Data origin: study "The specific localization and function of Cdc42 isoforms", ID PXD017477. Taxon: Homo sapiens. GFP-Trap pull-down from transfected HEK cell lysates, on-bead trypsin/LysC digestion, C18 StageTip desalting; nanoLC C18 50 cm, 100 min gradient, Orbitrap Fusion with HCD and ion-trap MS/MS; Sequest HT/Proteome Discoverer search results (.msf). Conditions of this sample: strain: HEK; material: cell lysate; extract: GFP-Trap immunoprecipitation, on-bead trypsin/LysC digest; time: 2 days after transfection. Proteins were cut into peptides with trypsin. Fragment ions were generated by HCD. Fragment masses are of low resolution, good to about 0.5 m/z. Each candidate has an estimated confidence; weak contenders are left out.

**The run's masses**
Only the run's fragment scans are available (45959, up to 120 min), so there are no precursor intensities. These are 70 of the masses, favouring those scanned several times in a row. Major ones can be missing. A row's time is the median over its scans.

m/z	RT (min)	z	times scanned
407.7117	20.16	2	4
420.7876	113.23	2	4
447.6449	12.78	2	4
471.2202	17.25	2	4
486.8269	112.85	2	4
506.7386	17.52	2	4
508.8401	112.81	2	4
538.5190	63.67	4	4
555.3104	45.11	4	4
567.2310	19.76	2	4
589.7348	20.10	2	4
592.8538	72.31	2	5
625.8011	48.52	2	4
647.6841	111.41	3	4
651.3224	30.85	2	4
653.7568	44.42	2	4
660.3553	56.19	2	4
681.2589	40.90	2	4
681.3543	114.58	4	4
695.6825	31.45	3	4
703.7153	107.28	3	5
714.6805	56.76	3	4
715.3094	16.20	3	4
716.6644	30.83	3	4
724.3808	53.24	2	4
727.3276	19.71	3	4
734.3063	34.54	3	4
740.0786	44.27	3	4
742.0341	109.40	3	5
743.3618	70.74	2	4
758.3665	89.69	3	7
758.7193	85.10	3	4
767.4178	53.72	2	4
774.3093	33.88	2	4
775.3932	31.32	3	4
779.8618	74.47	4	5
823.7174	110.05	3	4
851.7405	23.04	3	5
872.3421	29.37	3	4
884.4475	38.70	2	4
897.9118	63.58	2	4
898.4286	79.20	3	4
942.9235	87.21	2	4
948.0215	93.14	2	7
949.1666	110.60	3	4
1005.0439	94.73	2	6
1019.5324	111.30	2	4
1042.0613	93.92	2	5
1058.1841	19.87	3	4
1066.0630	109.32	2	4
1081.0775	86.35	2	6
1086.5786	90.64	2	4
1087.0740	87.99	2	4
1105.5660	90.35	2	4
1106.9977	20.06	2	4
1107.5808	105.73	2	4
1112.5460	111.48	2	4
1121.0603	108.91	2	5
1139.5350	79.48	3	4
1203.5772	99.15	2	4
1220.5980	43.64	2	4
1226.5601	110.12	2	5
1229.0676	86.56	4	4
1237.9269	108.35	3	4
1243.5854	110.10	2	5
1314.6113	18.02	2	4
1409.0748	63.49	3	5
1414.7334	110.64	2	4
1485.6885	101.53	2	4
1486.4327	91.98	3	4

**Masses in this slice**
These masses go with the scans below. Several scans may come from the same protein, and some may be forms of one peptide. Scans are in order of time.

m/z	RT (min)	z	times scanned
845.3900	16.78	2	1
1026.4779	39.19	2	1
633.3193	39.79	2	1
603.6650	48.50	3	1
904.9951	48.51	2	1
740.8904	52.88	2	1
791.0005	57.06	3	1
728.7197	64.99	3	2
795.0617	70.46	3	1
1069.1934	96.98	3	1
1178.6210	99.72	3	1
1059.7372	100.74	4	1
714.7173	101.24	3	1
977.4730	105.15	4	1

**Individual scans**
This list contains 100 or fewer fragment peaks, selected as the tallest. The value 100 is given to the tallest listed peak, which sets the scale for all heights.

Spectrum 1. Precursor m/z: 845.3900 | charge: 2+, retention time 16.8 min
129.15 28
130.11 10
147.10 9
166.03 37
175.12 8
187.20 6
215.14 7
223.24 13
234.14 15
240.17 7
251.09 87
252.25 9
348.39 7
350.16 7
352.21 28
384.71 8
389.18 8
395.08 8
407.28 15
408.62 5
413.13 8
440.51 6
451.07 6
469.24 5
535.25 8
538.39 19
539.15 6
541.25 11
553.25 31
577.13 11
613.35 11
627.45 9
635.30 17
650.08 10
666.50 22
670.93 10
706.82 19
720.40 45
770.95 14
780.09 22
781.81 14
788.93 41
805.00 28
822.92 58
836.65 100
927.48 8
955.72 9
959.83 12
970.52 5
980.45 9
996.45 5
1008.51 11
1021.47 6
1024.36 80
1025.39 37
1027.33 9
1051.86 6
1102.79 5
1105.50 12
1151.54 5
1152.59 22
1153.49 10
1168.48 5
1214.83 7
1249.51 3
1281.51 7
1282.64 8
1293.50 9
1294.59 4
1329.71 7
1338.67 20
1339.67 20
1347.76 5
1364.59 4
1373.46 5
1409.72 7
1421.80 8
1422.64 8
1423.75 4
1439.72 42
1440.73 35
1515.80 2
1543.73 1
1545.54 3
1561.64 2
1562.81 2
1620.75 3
Annotated peaks: {"y1-H2O": 129.15, "y1": 147.10, "y2-NH3": 187.20, "a2": 223.24, "b2": 251.09, "b3": 352.21, "b5": 538.39, "y10^2+": 577.13, "b6": 666.50, "y13^2+": 720.40, "y14-H2O^2+": 780.09, "y14^2+": 788.93, "p-H2O^2+": 836.65, "y8": 927.48, "y9": 1024.36, "y9 iso1": 1025.39, "y10": 1152.59, "y10 iso1": 1153.49, "y11": 1281.51, "y12": 1338.67, "y12 iso1": 1339.67, "y13": 1439.72, "y13 iso1": 1440.73, "a14": 1515.80, "b14": 1543.73}
Potential peptides:
1) IHTGEKPYQCPECGK (prob. 90%)
Source protein: Zinc finger protein 572 (ZNF572, Q7Z3I7)

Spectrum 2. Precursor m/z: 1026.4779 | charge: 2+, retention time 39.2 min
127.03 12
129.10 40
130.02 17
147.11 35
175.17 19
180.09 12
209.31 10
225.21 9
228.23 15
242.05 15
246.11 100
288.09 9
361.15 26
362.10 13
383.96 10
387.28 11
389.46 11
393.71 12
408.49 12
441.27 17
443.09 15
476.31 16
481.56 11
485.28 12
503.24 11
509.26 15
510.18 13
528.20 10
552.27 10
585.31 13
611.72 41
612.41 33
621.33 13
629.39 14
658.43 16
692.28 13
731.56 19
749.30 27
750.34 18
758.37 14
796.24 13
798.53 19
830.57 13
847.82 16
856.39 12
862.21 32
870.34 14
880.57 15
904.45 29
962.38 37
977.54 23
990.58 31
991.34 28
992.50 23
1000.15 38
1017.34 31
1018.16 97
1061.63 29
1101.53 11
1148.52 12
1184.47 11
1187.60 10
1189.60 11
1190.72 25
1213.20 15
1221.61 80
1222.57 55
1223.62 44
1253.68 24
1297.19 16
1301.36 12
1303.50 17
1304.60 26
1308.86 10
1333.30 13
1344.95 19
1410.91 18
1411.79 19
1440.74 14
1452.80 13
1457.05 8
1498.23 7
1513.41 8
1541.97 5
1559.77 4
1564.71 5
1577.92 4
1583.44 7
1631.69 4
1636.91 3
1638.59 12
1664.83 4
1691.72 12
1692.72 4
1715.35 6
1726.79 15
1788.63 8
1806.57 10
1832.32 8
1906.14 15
Annotated peaks: {"y1-H2O": 129.10, "y1": 147.11, "y2": 246.11, "y3": 361.15, "y4": 476.31, "y6": 692.28, "y7": 749.30, "y8": 862.21, "b9": 962.38, "p-H2O^2+": 1017.34, "b12": 1303.50, "b15-NH3": 1559.77, "y15-NH3": 1564.71, "b16": 1691.72, "b17-H2O": 1788.63}
Potential peptides:
1) EGRQSGEAFVELGSEDDVK (prob. 98%)
Source protein: Heterogeneous nuclear ribonucleoprotein F (HNRNPF, P52597)

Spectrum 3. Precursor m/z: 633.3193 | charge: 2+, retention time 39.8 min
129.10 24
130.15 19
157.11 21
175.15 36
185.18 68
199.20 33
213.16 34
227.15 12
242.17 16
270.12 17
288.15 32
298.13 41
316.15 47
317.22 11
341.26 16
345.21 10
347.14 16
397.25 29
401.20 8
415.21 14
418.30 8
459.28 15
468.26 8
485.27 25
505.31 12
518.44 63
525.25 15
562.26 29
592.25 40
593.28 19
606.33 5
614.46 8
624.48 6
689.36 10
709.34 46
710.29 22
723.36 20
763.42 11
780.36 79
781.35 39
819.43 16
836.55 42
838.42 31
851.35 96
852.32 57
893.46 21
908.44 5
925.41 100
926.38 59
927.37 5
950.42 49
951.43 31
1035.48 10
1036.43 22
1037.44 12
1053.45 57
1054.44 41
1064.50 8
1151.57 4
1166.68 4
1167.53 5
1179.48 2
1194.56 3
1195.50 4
Annotated peaks: {"y1-H2O": 157.11, "y1": 175.15, "a2": 185.18, "b2": 213.16, "b3": 341.26, "y3": 345.21, "y4": 459.28, "y5": 562.26, "p-H2O^2+": 624.48, "y6": 709.34, "y6 iso1": 710.29, "y7": 838.42, "a8": 893.46, "y8-NH3": 908.44, "y8": 925.41, "y8 iso1": 926.38, "y9-H2O": 1035.48, "y9-NH3": 1036.43, "y9-NH3 iso1": 1037.44, "y9": 1053.45, "y9 iso1": 1054.44, "y10": 1166.68}
Potential peptides:
1) VLQSEFCNAVR (prob. 90%)
Source protein: Protein lin-7 homolog C (LIN7C, Q9NUP9)

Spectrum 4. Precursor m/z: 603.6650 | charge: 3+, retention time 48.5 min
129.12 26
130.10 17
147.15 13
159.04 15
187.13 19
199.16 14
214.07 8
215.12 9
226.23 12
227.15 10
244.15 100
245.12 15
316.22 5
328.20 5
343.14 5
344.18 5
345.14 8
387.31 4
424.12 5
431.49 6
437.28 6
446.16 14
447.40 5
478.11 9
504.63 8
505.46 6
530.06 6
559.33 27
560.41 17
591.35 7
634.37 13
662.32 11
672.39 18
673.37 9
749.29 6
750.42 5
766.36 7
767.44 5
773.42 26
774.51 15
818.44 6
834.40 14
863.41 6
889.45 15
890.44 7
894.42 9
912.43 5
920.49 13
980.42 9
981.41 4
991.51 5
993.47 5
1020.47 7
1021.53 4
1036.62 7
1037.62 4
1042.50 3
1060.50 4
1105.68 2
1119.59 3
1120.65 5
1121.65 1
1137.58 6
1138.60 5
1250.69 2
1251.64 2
Annotated peaks: {"y1-H2O": 129.12, "y1": 147.15, "y2-H2O": 226.23, "y2": 244.15, "b6^2+": 345.14, "y4": 446.16, "y5": 559.33, "y6": 672.39, "y6 iso1": 673.37, "y7": 773.42, "y7 iso1": 774.51, "b7": 818.44, "b8": 889.45, "b8 iso1": 890.44, "y8": 920.49, "y9": 991.51, "b9": 1036.62, "b9 iso1": 1037.62, "b10-H2O": 1119.59, "y10": 1120.65, "y10 iso1": 1121.65, "b10": 1137.58, "b10 iso1": 1138.60, "b11": 1250.69, "b11 iso1": 1251.64}
Potential peptides:
1) KFKEVGEAFTILSDPK (prob. 99%)
Source protein: DnaJ homolog subfamily C member 7 (DNAJC7, Q99615)

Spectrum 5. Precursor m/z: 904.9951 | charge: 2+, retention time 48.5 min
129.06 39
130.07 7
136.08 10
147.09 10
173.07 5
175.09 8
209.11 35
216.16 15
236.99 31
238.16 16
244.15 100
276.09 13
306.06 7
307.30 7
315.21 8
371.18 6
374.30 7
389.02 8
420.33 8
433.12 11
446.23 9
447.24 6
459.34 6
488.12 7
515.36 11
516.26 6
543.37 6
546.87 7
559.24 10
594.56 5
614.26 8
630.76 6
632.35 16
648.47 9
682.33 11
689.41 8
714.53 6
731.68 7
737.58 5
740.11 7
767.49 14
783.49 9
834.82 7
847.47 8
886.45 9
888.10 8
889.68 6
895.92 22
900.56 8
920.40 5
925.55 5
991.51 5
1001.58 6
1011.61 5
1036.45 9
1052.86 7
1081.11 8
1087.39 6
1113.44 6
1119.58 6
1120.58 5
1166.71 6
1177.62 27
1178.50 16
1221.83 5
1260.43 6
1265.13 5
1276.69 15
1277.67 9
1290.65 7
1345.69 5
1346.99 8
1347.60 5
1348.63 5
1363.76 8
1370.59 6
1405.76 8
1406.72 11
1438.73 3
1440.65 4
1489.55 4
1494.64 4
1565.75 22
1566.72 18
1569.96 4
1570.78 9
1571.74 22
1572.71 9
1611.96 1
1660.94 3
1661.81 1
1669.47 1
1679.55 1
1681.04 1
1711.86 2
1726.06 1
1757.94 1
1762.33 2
Same neutral mass as scan 4, in a different charge state and at about the same time. The peaks in common include scan 4's b9, y1, y2, y4, y5, y8 and y9.
Annotated peaks: {"y1-H2O": 129.06, "y1": 147.09, "y2": 244.15, "b2": 276.09, "y4": 446.23, "b4-H2O": 515.36, "y5": 559.24, "b5-H2O": 614.26, "b5": 632.35, "b12^2+": 682.33, "b6": 689.41, "y14^2+": 767.49, "b14^2+": 783.49, "p-H2O^2+": 895.92, "y8": 920.40, "y9": 991.51, "b9": 1036.45, "b10-H2O": 1119.58, "y11": 1177.62, "y11 iso1": 1178.50, "y12": 1276.69, "y12 iso1": 1277.67, "b12-H2O": 1345.69, "b12": 1363.76, "y13": 1405.76, "b14": 1565.75, "b14 iso1": 1566.72}
Potential peptides:
1) KFKEVGEAFTILSDPK (prob. 99%)
Source protein: DnaJ homolog subfamily C member 7 (DNAJC7, Q99615)

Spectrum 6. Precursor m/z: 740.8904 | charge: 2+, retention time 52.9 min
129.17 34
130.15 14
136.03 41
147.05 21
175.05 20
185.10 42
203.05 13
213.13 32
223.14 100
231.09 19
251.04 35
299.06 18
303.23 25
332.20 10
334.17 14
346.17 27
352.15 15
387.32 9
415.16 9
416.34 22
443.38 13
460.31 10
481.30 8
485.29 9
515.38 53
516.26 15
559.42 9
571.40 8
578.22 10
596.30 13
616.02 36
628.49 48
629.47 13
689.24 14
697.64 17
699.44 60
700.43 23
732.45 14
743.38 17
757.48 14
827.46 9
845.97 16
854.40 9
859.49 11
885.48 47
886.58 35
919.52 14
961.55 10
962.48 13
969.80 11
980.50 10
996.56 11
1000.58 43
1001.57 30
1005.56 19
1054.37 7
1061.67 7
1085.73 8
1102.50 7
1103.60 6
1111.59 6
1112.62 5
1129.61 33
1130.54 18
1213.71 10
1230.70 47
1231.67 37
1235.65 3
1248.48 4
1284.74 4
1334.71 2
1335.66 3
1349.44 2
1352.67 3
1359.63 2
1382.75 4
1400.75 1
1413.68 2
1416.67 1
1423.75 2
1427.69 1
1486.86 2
Annotated peaks: {"y1-H2O": 129.17, "imm Y": 136.03, "y1": 147.05, "a2": 223.14, "b2": 251.04, "y2": 303.23, "b3-H2O": 334.17, "b3": 352.15, "y3": 416.34, "y7^2+": 443.38, "b4": 481.30, "y4": 515.38, "y4 iso1": 516.26, "b5-H2O": 578.22, "b5": 596.30, "y10^2+": 616.02, "y5": 628.49, "y5 iso1": 629.47, "y11^2+": 697.64, "y6": 699.44, "y6 iso1": 700.43, "y7": 885.48, "y8": 1000.58, "y8 iso1": 1001.57, "y9-H2O": 1111.59, "y9": 1129.61, "y9 iso1": 1130.54, "y10-NH3": 1213.71, "y10": 1230.70, "y10 iso1": 1231.67, "b11": 1334.71}
Potential peptides:
1) SYTEDWAIVIRK (prob. 99%)
Source protein: Dedicator of cytokinesis protein 7 (DOCK7, Q96N67)

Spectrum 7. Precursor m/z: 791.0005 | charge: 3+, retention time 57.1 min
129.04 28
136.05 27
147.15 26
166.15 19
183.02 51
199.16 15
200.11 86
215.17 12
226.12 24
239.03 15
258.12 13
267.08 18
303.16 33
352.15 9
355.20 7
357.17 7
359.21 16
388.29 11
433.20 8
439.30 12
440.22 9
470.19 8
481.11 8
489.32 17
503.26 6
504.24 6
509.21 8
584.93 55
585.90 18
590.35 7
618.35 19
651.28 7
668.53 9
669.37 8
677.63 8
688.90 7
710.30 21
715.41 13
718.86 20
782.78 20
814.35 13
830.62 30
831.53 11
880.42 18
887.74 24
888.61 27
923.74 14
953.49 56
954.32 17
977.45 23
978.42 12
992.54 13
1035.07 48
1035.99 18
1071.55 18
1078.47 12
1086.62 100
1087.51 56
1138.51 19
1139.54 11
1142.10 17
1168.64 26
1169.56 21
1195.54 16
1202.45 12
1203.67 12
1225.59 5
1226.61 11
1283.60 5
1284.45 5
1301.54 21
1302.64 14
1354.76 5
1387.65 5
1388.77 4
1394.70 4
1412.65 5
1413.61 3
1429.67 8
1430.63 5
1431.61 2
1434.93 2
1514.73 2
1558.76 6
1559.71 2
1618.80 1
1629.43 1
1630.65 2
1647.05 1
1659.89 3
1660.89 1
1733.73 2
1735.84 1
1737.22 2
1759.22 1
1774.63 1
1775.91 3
Annotated peaks: {"y1-H2O": 129.04, "imm Y": 136.05, "y1": 147.15, "b2-NH3": 183.02, "b2": 200.11, "y2-H2O": 258.12, "b3": 303.16, "y3": 439.30, "y10^2+": 651.28, "y5": 710.30, "y11^2+": 715.41, "y13^2+": 830.62, "y7": 880.42, "y14^2+": 887.74, "y15^2+": 953.49, "y8-NH3": 992.54, "y16^2+": 1035.07, "y17^2+": 1086.62, "y9": 1138.51, "y9 iso1": 1139.54, "y10-H2O": 1283.60, "y10": 1301.54, "y10 iso1": 1302.64, "y11-NH3": 1412.65, "y11-NH3 iso1": 1413.61, "y11": 1429.67, "y11 iso1": 1430.63, "y12": 1558.76, "y12 iso1": 1559.71, "y13": 1659.89, "y13 iso1": 1660.89}
Potential peptides:
1) AQCYMDTEQYEEAVRDYEK (prob. 90%)
Source protein: DnaJ homolog subfamily C member 7 (DNAJC7, Q99615)

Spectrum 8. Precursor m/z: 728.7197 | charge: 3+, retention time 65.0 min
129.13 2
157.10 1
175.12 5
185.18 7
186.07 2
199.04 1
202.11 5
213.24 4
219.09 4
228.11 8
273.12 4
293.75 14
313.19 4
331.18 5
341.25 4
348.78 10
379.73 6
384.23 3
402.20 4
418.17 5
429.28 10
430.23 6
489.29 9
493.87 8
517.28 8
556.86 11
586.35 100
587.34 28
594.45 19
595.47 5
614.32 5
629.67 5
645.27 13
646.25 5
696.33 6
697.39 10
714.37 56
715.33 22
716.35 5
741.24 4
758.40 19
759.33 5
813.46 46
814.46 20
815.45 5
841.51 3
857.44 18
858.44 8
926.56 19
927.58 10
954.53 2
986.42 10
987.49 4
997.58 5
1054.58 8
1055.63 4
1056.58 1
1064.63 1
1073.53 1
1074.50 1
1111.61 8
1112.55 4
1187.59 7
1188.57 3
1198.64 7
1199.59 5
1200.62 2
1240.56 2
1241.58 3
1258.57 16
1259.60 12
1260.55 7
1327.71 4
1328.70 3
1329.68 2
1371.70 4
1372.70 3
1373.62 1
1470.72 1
Annotated peaks: {"y10^2+": 556.86, "y12^2+": 714.37, "b6": 758.40, "b6 iso1": 759.33, "y7": 813.46, "y7 iso1": 814.46, "y8": 926.56, "y8 iso1": 927.58, "b8-H2O": 1054.58, "b8-H2O iso1": 1055.63, "b10-NH3": 1241.58, "b10": 1258.57, "b10 iso1": 1259.60, "b11": 1371.70, "b11 iso1": 1372.70}
Potential peptides:
1) [+42.0106]-SWALEEWKEGLPTRALQK (prob. 90%)
Source protein: Centromere protein F (CENPF, P49454)

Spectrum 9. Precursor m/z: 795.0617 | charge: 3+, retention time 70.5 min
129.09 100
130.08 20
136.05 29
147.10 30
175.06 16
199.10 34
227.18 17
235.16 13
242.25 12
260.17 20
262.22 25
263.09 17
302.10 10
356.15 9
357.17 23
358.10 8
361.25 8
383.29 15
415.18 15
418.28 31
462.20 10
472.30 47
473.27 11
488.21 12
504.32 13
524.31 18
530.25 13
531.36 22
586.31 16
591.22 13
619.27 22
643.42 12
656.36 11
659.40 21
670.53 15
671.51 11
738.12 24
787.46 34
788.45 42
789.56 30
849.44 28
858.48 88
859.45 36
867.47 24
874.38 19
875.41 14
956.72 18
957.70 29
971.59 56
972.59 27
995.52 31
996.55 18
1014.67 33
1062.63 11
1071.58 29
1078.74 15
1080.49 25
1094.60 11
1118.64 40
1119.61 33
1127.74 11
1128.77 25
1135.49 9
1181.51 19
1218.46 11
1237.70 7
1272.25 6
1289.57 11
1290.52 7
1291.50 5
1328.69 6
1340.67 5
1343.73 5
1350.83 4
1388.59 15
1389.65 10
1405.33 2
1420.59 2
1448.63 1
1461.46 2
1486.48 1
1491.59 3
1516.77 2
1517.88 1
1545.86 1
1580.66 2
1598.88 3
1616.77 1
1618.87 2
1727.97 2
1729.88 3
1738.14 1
Annotated peaks: {"y1-H2O": 129.09, "imm Y": 136.05, "y1": 147.10, "b2": 242.25, "y2": 260.17, "b3": 357.17, "b4": 472.30, "b4 iso1": 473.27, "y4": 524.31, "b6": 656.36, "y7-H2O": 849.44, "y7": 867.47, "y17^2+": 956.72, "y8": 995.52, "y8 iso1": 996.55, "b19^2+ or y19-H2O^2+": 1062.63, "y19^2+": 1071.58, "y9": 1094.60, "b11": 1218.46, "b12": 1289.57, "b12 iso1": 1290.52, "b13": 1388.59, "b13 iso1": 1389.65, "b14": 1516.77, "b14 iso1": 1517.88, "y14-H2O": 1580.66, "y14": 1598.88}
Potential peptides:
1) KLDDAIEDCTNAVKLDDTYIK (prob. 90%)
Source protein: DnaJ homolog subfamily C member 7 (DNAJC7, Q99615)

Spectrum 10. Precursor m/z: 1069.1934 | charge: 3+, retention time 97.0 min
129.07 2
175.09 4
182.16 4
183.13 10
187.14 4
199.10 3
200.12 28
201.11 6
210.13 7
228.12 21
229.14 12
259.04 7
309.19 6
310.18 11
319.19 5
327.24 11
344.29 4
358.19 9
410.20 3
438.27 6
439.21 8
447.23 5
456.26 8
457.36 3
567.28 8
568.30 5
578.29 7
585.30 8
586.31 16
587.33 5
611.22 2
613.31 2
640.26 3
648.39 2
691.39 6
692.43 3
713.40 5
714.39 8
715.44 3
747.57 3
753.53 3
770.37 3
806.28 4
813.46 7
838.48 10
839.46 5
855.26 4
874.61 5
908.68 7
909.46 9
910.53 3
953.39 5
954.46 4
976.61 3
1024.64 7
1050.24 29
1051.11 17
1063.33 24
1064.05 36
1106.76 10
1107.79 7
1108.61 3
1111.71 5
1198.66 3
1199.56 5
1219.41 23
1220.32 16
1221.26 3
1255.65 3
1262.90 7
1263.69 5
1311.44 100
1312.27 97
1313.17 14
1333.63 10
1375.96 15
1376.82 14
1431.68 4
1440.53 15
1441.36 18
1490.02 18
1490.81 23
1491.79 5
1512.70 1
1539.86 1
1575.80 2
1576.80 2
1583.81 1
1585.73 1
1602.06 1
Annotated peaks: {"y1": 175.09, "a2": 200.12, "b2-H2O": 210.13, "b2": 228.12, "b3-H2O": 309.19, "b3-NH3": 310.18, "b3": 327.24, "b4-H2O": 438.27, "b4-NH3": 439.21, "b4": 456.26, "b4 iso1": 457.36, "b5-H2O": 567.28, "b5": 585.30, "y6": 691.39, "y6 iso1": 692.43, "y12^2+": 713.40, "y7": 838.48, "y7 iso1": 839.46, "y15^2+": 908.68, "y8": 953.39, "y18^2+": 1050.24, "p-H2O^3+": 1063.33, "y19^2+": 1106.76, "y10": 1199.56, "y21^2+": 1219.41, "y22^2+": 1262.90, "y23^2+": 1311.44, "y24^2+": 1375.96, "y25^2+": 1440.53, "y26^2+": 1490.02, "y13": 1512.70}
Potential peptides:
1) QVVEEPSPQLPADRFSPEFVDFTAQCLR (prob. 90%)
Source protein: Dual specificity mitogen-activated protein kinase kinase 3 (MAP2K3, P46734)

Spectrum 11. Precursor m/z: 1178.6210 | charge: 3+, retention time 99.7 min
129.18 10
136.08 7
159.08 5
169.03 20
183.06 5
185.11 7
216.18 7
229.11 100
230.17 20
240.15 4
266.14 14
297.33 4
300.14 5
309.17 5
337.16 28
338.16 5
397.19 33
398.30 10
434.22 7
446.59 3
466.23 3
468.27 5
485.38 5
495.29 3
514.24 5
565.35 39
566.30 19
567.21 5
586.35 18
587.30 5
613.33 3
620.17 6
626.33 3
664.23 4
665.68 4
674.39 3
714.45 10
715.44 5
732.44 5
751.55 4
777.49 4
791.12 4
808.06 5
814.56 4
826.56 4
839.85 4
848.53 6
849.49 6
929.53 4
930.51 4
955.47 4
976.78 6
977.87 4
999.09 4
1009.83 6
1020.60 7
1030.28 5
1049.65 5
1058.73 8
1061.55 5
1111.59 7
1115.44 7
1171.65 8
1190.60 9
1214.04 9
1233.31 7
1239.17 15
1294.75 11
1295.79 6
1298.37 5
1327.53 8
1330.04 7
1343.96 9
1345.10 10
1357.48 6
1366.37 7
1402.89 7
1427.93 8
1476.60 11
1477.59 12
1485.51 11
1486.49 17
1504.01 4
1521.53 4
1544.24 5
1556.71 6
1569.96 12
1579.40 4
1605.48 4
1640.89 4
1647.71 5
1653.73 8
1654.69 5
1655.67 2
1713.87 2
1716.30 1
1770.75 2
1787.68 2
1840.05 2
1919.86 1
Annotated peaks: {"y2": 229.11, "y3": 300.14, "y4": 397.19, "y4 iso1": 398.30, "b4-H2O": 466.23, "y5": 468.27, "y6": 565.35, "y6 iso1": 566.30, "y8": 751.55, "b14-H3PO4^2+": 777.49, "b13^2+": 791.12, "y9": 848.53, "b8": 1020.60, "y11": 1058.73, "y12": 1171.65, "b24-H3PO4^2+": 1294.75, "b24^2+": 1343.96, "b27^2+": 1485.51}
Potential peptides:
1) LEQLDHRKPS[+79.9663]PAQAAETPALELPLPSVPAPAPL (prob. 55%)
2) LEQLDHRKPSPAQAAET[+79.9663]PALELPLPSVPAPAPL (prob. 20%)
The peaks do not settle the modification site.
Source protein: Negative elongation factor B (NELFB, Q8WX92), if the peptide is right

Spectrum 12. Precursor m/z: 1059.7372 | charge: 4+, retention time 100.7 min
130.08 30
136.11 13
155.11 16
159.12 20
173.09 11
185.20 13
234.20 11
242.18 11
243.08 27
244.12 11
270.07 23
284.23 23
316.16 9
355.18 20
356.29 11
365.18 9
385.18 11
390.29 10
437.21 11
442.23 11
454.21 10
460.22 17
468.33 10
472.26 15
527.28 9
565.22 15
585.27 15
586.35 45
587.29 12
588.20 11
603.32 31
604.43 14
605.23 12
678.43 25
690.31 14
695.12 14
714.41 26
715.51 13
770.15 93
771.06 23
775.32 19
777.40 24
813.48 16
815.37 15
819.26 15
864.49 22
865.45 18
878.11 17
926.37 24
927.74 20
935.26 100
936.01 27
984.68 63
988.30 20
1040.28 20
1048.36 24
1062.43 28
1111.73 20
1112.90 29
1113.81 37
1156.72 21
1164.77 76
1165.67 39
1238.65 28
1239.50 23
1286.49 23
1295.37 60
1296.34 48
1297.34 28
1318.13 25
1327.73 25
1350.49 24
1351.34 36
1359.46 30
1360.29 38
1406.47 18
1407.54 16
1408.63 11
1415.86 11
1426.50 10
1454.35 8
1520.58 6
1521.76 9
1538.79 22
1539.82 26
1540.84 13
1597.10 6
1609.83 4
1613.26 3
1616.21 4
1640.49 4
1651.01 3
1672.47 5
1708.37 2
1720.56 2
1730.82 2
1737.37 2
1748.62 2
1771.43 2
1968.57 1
Annotated peaks: {"y1-NH3": 130.08, "b2-H2O": 155.11, "imm W": 159.12, "b2": 173.09, "b3-H2O": 270.07, "y2": 284.23, "y3": 355.18, "b4": 385.18, "b5-H2O": 454.21, "y4": 468.33, "b5": 472.26, "b6-H2O": 585.27, "b6": 603.32, "b6 iso1": 604.43, "b7": 690.31, "y14^2+": 770.15, "b8": 819.26, "y7": 864.49, "y16^2+": 878.11, "y17^2+ or y8": 935.26, "y18^2+": 984.68, "y19^2+": 1048.36, "b10": 1062.43, "y20^2+": 1112.90, "y21^2+": 1164.77, "y23^2+": 1295.37, "y12": 1327.73, "y24^2+": 1359.46, "b13": 1406.47, "b13 iso1": 1407.54, "y25^2+": 1415.86, "y14-NH3": 1521.76, "y14": 1538.79, "y14 iso1": 1539.82, "b30^2+": 1651.01}
Potential peptides:
1) ATDPSMSEQDWSAIQNFCEQVNTDPNGPTHAPWLLAHK (prob. 90%)
Source protein: ADP-ribosylation factor-binding protein GGA2 (GGA2, Q9UJY4)

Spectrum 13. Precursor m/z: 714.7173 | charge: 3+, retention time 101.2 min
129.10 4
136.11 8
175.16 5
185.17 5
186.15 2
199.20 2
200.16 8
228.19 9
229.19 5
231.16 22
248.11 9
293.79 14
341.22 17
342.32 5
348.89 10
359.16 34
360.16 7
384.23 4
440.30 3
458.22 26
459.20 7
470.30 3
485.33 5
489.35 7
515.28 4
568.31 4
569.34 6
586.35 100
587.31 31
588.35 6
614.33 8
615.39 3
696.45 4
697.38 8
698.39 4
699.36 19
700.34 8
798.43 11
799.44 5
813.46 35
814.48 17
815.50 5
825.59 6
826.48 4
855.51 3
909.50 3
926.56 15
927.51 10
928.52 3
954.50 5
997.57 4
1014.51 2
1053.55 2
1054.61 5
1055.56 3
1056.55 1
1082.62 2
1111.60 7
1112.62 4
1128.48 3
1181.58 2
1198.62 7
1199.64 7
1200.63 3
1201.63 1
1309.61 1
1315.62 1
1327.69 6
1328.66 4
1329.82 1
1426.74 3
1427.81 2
Annotated peaks: {"y6^2+ or b6^2+": 359.16, "b4-H2O": 440.30, "b4": 458.22, "b5-H2O": 569.34, "y6-NH3": 699.36, "y6-NH3 iso1": 700.34, "y7": 813.46, "y7 iso1": 814.48, "y8-NH3": 909.50, "y8": 926.56, "y8 iso1": 927.51, "b10-H2O": 1198.62}
Potential peptides:
1) SWALEEWKEGLPTRALQK (prob. 90%)
Source protein: Centromere protein F (CENPF, P49454)

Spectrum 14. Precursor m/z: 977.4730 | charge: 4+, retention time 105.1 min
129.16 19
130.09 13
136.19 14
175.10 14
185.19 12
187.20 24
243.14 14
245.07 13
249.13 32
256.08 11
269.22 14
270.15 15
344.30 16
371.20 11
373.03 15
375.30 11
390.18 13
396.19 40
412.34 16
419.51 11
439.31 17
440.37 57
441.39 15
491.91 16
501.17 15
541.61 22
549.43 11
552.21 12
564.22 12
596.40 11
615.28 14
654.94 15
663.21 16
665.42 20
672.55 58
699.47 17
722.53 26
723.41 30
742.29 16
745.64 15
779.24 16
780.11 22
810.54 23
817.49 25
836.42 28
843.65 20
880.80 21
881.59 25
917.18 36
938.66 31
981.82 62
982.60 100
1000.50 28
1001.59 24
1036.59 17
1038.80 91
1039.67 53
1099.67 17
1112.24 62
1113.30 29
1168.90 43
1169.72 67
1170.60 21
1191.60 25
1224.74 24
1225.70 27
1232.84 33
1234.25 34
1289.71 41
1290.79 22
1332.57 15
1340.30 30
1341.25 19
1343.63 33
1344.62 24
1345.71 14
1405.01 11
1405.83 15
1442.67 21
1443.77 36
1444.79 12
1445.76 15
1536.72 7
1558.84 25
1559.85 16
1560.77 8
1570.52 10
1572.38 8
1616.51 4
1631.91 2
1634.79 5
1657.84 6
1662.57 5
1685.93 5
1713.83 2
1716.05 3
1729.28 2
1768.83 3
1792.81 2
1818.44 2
Annotated peaks: {"y1": 175.10, "b5^2+": 269.22, "b2": 270.15, "a4": 412.34, "y3": 439.31, "b4": 440.37, "b4 iso1": 441.39, "y4": 552.21, "y11^2+": 596.40, "b11^2+": 615.28, "b12^2+": 672.55, "y5": 699.47, "b6": 723.41, "b7": 810.54, "y6": 836.42, "y17^2+": 938.66, "y18^2+": 981.82, "b9": 1000.50, "y19^2+": 1038.80, "b10": 1099.67, "y20^2+": 1112.24, "y21^2+": 1168.90, "y11": 1191.60, "b22^2+ or y22^2+": 1232.84, "y24^2+": 1340.30, "b12": 1343.63, "b12 iso1": 1344.62, "y25^2+": 1405.01, "b13": 1442.67, "y13": 1443.77, "y13 iso1": 1444.79, "y15": 1657.84, "y30^2+": 1685.93}
Potential peptides:
1) LRGLPWSCSVEDVQNFLSDCTIHDGAAGVHFIYTR (prob. 90%)
Source protein: Heterogeneous nuclear ribonucleoprotein F (HNRNPF, P52597)

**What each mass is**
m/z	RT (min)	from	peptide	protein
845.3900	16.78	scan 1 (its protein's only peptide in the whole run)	IHTGEKPYQCPECGK	ZNF572 (rests on one peptide)
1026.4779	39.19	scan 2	EGRQSGEAFVELGSEDDVK	HNRNPF
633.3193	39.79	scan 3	VLQSEFCNAVR	LIN7C
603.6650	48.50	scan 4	KFKEVGEAFTILSDPK	DNAJC7
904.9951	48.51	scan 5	KFKEVGEAFTILSDPK	DNAJC7
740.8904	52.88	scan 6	SYTEDWAIVIRK	DOCK7
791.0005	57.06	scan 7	AQCYMDTEQYEEAVRDYEK	DNAJC7
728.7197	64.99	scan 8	[+42.0106]-SWALEEWKEGLPTRALQK	CENPF
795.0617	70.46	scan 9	KLDDAIEDCTNAVKLDDTYIK	DNAJC7
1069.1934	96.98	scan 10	QVVEEPSPQLPADRFSPEFVDFTAQCLR	MAP2K3
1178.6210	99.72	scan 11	LEQLDHRKPS[+79.9663]PAQAAETPALELPLPSVPAPAPL (uncertain)	NELFB, if the peptide is right
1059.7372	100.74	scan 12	ATDPSMSEQDWSAIQNFCEQVNTDPNGPTHAPWLLAHK	GGA2
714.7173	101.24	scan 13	SWALEEWKEGLPTRALQK	CENPF
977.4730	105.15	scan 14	LRGLPWSCSVEDVQNFLSDCTIHDGAAGVHFIYTR	HNRNPF

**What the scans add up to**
- Scans 2 and 14: 2 peptides of Heterogeneous nuclear ribonucleoprotein F (HNRNPF, P52597). These scans cover residues 15-68 of its 415 residues.
- Scans 4, 5, 7 and 9: 3 peptides of DnaJ homolog subfamily C member 7 (DNAJC7, Q99615). These scans cover residues 309-329, 335-353 and 427-442 of its 494 residues.